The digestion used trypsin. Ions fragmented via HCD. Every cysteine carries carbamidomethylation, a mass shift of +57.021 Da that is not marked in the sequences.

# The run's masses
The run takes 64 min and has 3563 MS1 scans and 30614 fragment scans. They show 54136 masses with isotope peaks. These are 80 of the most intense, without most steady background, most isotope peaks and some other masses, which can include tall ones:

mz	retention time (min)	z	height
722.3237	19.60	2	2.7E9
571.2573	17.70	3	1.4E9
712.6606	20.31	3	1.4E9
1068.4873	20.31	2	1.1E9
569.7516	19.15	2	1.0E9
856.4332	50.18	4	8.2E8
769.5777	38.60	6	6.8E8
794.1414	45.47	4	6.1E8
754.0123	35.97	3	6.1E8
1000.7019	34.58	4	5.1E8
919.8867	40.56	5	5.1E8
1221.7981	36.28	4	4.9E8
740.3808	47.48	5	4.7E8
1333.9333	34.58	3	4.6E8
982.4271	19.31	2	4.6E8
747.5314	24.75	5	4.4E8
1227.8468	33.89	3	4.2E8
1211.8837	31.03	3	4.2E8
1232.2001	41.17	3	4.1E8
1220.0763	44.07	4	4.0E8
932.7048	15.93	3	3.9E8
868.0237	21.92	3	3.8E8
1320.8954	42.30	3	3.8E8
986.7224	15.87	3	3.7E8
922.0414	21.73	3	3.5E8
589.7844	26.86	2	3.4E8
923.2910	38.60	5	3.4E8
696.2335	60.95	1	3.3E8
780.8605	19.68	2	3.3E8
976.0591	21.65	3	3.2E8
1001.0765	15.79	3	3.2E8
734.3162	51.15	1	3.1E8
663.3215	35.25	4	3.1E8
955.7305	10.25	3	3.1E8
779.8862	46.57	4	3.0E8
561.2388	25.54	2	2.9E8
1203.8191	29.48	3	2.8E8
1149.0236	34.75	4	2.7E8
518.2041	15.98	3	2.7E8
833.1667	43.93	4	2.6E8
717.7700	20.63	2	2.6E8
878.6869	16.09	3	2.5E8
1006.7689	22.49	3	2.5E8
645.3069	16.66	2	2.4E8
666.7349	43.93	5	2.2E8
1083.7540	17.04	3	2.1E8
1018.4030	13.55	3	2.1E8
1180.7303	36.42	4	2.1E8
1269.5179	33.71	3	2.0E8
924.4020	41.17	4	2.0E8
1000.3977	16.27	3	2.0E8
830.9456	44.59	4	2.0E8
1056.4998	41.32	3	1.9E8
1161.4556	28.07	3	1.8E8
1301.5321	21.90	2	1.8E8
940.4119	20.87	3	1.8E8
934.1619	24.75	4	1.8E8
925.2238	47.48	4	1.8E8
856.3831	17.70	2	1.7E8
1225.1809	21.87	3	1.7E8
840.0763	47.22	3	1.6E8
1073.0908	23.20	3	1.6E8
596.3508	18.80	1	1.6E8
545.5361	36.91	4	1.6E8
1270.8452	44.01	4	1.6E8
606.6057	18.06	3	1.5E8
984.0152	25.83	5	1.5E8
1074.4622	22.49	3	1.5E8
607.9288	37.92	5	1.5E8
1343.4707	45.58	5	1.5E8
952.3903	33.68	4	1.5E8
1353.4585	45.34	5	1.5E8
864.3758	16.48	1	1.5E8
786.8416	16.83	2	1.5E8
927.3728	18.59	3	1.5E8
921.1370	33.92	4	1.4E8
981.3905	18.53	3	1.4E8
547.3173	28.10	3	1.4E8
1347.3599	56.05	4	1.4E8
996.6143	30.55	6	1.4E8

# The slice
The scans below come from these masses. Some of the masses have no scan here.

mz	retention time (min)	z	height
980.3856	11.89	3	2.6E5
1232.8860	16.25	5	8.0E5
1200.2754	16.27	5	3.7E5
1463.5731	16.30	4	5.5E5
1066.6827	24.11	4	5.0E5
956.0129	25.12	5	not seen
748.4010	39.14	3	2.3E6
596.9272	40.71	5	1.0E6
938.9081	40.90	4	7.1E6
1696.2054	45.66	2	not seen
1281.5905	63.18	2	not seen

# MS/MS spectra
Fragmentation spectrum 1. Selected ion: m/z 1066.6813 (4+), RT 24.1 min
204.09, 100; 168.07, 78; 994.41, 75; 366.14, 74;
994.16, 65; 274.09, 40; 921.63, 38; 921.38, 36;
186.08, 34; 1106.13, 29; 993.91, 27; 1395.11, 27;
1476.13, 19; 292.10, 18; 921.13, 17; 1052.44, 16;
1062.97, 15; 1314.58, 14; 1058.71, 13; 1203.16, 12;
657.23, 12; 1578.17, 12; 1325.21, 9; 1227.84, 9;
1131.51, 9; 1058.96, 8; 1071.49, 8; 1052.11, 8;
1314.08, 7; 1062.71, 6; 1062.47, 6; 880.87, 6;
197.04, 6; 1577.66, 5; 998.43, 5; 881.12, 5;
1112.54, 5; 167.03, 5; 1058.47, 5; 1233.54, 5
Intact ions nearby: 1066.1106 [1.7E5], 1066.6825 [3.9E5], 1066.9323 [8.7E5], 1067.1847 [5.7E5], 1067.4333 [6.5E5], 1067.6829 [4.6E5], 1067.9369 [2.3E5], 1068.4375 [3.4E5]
Interpreted peaks: no ion series assigned
First choice: none found

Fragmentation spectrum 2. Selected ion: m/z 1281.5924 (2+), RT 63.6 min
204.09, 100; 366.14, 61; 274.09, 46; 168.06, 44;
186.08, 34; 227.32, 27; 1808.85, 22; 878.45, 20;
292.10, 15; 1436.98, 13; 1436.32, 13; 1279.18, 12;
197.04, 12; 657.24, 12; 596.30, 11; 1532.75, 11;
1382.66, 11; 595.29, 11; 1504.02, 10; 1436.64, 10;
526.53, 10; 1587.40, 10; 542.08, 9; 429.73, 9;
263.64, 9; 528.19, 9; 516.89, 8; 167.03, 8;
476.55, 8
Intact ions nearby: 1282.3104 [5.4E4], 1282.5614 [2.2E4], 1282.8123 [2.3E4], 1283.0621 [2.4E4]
Interpreted peaks: 1808.85 = y14+, 1382.66 = b12+
First choice: AGPYSMFCKLLNMWKDSCTPR
Conf.: 60%

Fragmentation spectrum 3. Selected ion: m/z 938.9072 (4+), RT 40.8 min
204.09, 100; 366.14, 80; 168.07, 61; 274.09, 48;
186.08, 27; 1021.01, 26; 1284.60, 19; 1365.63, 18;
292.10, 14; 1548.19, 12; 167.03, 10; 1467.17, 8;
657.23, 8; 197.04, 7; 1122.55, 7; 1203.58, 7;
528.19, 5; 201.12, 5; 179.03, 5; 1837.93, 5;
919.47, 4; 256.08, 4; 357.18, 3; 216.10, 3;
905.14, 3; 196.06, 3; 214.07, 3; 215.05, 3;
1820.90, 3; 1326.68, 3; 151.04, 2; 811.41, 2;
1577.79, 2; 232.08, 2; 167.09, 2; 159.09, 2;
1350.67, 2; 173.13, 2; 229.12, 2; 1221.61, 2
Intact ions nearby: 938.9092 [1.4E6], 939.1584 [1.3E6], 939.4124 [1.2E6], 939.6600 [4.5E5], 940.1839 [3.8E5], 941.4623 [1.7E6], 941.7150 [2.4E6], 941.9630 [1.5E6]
Interpreted peaks: no ion series assigned
First choice: not identified

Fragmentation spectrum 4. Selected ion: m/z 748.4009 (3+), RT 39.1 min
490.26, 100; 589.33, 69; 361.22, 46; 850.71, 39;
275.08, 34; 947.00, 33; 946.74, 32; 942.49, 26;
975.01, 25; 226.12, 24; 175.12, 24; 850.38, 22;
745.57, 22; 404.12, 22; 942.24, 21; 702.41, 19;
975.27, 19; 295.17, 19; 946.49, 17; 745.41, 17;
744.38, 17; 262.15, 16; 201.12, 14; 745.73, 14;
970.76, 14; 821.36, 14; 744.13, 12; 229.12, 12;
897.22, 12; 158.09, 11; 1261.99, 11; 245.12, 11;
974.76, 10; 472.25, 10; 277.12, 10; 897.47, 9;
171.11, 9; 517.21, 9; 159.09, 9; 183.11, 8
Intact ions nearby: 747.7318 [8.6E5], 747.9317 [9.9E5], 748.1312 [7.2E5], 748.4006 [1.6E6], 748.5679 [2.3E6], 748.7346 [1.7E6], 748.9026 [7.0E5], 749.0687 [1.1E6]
Interpreted peaks: 175.12 = y1+, 262.15 = y2+, 490.26 = y4+, 589.33 = y5+, 295.17 = y5++, 702.41 = y6+, 158.09 = y1-NH3+, 245.12 = y2-NH3+, 472.25 = y4-H2O+
First choice: QRSLEQLDELITDLVIDSR
Conf.: 90%

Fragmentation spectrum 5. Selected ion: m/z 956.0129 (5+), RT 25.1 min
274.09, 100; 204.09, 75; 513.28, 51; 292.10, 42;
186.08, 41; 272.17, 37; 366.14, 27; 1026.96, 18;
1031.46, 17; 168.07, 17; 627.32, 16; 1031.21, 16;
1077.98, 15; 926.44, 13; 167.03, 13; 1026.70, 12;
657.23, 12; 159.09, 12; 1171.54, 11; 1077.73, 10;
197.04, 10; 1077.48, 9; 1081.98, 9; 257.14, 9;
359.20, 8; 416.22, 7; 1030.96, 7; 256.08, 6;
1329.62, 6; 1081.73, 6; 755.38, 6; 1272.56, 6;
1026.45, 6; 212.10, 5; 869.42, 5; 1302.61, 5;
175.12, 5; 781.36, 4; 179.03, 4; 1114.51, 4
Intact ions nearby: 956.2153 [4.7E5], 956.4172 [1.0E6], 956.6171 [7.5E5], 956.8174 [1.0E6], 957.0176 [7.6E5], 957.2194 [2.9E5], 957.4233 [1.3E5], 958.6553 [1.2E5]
Interpreted peaks: no ion series assigned
First choice: unassigned

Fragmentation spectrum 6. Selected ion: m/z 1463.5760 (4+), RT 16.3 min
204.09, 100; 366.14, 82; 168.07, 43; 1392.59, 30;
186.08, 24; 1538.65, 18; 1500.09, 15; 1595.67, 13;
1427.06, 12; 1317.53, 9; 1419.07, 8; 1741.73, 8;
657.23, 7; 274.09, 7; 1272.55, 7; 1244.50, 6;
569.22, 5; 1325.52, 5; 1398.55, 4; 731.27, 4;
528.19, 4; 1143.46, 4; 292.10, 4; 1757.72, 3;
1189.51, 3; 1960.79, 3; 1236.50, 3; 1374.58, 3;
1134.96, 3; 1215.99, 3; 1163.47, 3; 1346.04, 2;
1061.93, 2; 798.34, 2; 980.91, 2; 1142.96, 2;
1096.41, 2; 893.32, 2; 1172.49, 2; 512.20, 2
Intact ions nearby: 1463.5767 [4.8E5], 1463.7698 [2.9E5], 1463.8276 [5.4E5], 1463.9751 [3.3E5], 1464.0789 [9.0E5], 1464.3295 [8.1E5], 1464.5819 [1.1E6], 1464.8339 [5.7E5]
Interpreted peaks: no ion series assigned
First choice: unknown

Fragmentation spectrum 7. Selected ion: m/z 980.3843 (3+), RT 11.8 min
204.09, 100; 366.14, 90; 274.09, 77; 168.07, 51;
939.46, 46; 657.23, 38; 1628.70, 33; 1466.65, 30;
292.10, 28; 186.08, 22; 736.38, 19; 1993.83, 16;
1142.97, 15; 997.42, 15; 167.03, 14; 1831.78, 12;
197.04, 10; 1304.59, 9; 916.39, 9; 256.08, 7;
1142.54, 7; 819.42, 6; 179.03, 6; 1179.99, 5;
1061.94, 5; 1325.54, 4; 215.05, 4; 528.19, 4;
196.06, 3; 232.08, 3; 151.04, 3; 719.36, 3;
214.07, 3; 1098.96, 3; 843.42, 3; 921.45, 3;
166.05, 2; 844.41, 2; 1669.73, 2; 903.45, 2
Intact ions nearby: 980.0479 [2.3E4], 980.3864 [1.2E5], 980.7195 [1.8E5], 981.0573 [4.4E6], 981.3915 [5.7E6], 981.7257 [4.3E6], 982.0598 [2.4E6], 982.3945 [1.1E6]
Interpreted peaks: no ion series assigned
First choice: none found

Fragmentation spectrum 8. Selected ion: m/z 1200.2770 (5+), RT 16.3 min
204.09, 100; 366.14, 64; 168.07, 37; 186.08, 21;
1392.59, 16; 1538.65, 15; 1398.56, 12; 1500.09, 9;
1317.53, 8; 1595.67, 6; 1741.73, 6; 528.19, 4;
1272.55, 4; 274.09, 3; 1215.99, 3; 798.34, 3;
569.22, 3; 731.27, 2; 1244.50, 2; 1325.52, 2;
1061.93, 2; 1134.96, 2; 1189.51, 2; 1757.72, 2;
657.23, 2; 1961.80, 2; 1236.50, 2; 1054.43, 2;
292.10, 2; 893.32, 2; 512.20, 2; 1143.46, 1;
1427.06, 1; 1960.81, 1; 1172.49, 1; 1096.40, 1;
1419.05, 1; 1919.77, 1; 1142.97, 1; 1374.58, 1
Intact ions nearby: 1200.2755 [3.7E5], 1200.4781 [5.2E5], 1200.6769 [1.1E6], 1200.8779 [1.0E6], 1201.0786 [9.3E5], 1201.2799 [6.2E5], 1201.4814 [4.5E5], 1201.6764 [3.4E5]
Interpreted peaks: no ion series assigned
First choice: none found

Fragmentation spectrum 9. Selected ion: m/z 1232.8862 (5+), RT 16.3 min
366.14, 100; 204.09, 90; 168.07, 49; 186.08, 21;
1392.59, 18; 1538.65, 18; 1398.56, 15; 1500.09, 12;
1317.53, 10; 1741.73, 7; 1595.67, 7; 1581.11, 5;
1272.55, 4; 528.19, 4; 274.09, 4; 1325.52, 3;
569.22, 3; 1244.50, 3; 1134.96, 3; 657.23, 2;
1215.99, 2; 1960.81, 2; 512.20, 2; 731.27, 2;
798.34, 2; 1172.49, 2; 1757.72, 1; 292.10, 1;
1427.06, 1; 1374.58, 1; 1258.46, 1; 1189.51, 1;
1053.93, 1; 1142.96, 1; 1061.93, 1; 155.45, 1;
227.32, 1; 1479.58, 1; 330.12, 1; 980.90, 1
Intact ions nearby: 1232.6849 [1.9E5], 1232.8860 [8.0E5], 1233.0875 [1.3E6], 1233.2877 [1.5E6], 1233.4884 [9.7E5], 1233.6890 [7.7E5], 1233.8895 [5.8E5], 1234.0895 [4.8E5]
Interpreted peaks: no ion series assigned
First choice: no confident match

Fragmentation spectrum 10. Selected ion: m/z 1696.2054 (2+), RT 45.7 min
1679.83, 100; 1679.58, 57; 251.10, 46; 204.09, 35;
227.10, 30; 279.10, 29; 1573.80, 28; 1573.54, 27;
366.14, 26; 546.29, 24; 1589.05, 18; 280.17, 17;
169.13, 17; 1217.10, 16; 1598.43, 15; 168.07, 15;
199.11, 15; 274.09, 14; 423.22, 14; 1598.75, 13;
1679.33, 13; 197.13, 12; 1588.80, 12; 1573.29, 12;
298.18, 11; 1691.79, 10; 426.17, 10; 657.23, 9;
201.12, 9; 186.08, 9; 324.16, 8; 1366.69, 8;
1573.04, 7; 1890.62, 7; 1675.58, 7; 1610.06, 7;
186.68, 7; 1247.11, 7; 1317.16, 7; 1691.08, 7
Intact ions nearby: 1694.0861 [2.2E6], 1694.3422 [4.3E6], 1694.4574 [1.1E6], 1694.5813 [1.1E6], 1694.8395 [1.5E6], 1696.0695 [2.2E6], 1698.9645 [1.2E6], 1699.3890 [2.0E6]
Interpreted peaks: no ion series assigned
First choice: not identified

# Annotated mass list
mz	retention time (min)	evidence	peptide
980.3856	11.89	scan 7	no label
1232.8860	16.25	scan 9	no label
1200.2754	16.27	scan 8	no label
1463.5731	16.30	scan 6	no label
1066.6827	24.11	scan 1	no label
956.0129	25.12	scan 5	no label
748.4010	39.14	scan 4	QRSLEQLDELITDLVIDSR
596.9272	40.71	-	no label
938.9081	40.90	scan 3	no label
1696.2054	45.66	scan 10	no label
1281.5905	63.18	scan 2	AGPYSMFCKLLNMWKDSCTPR (uncertain)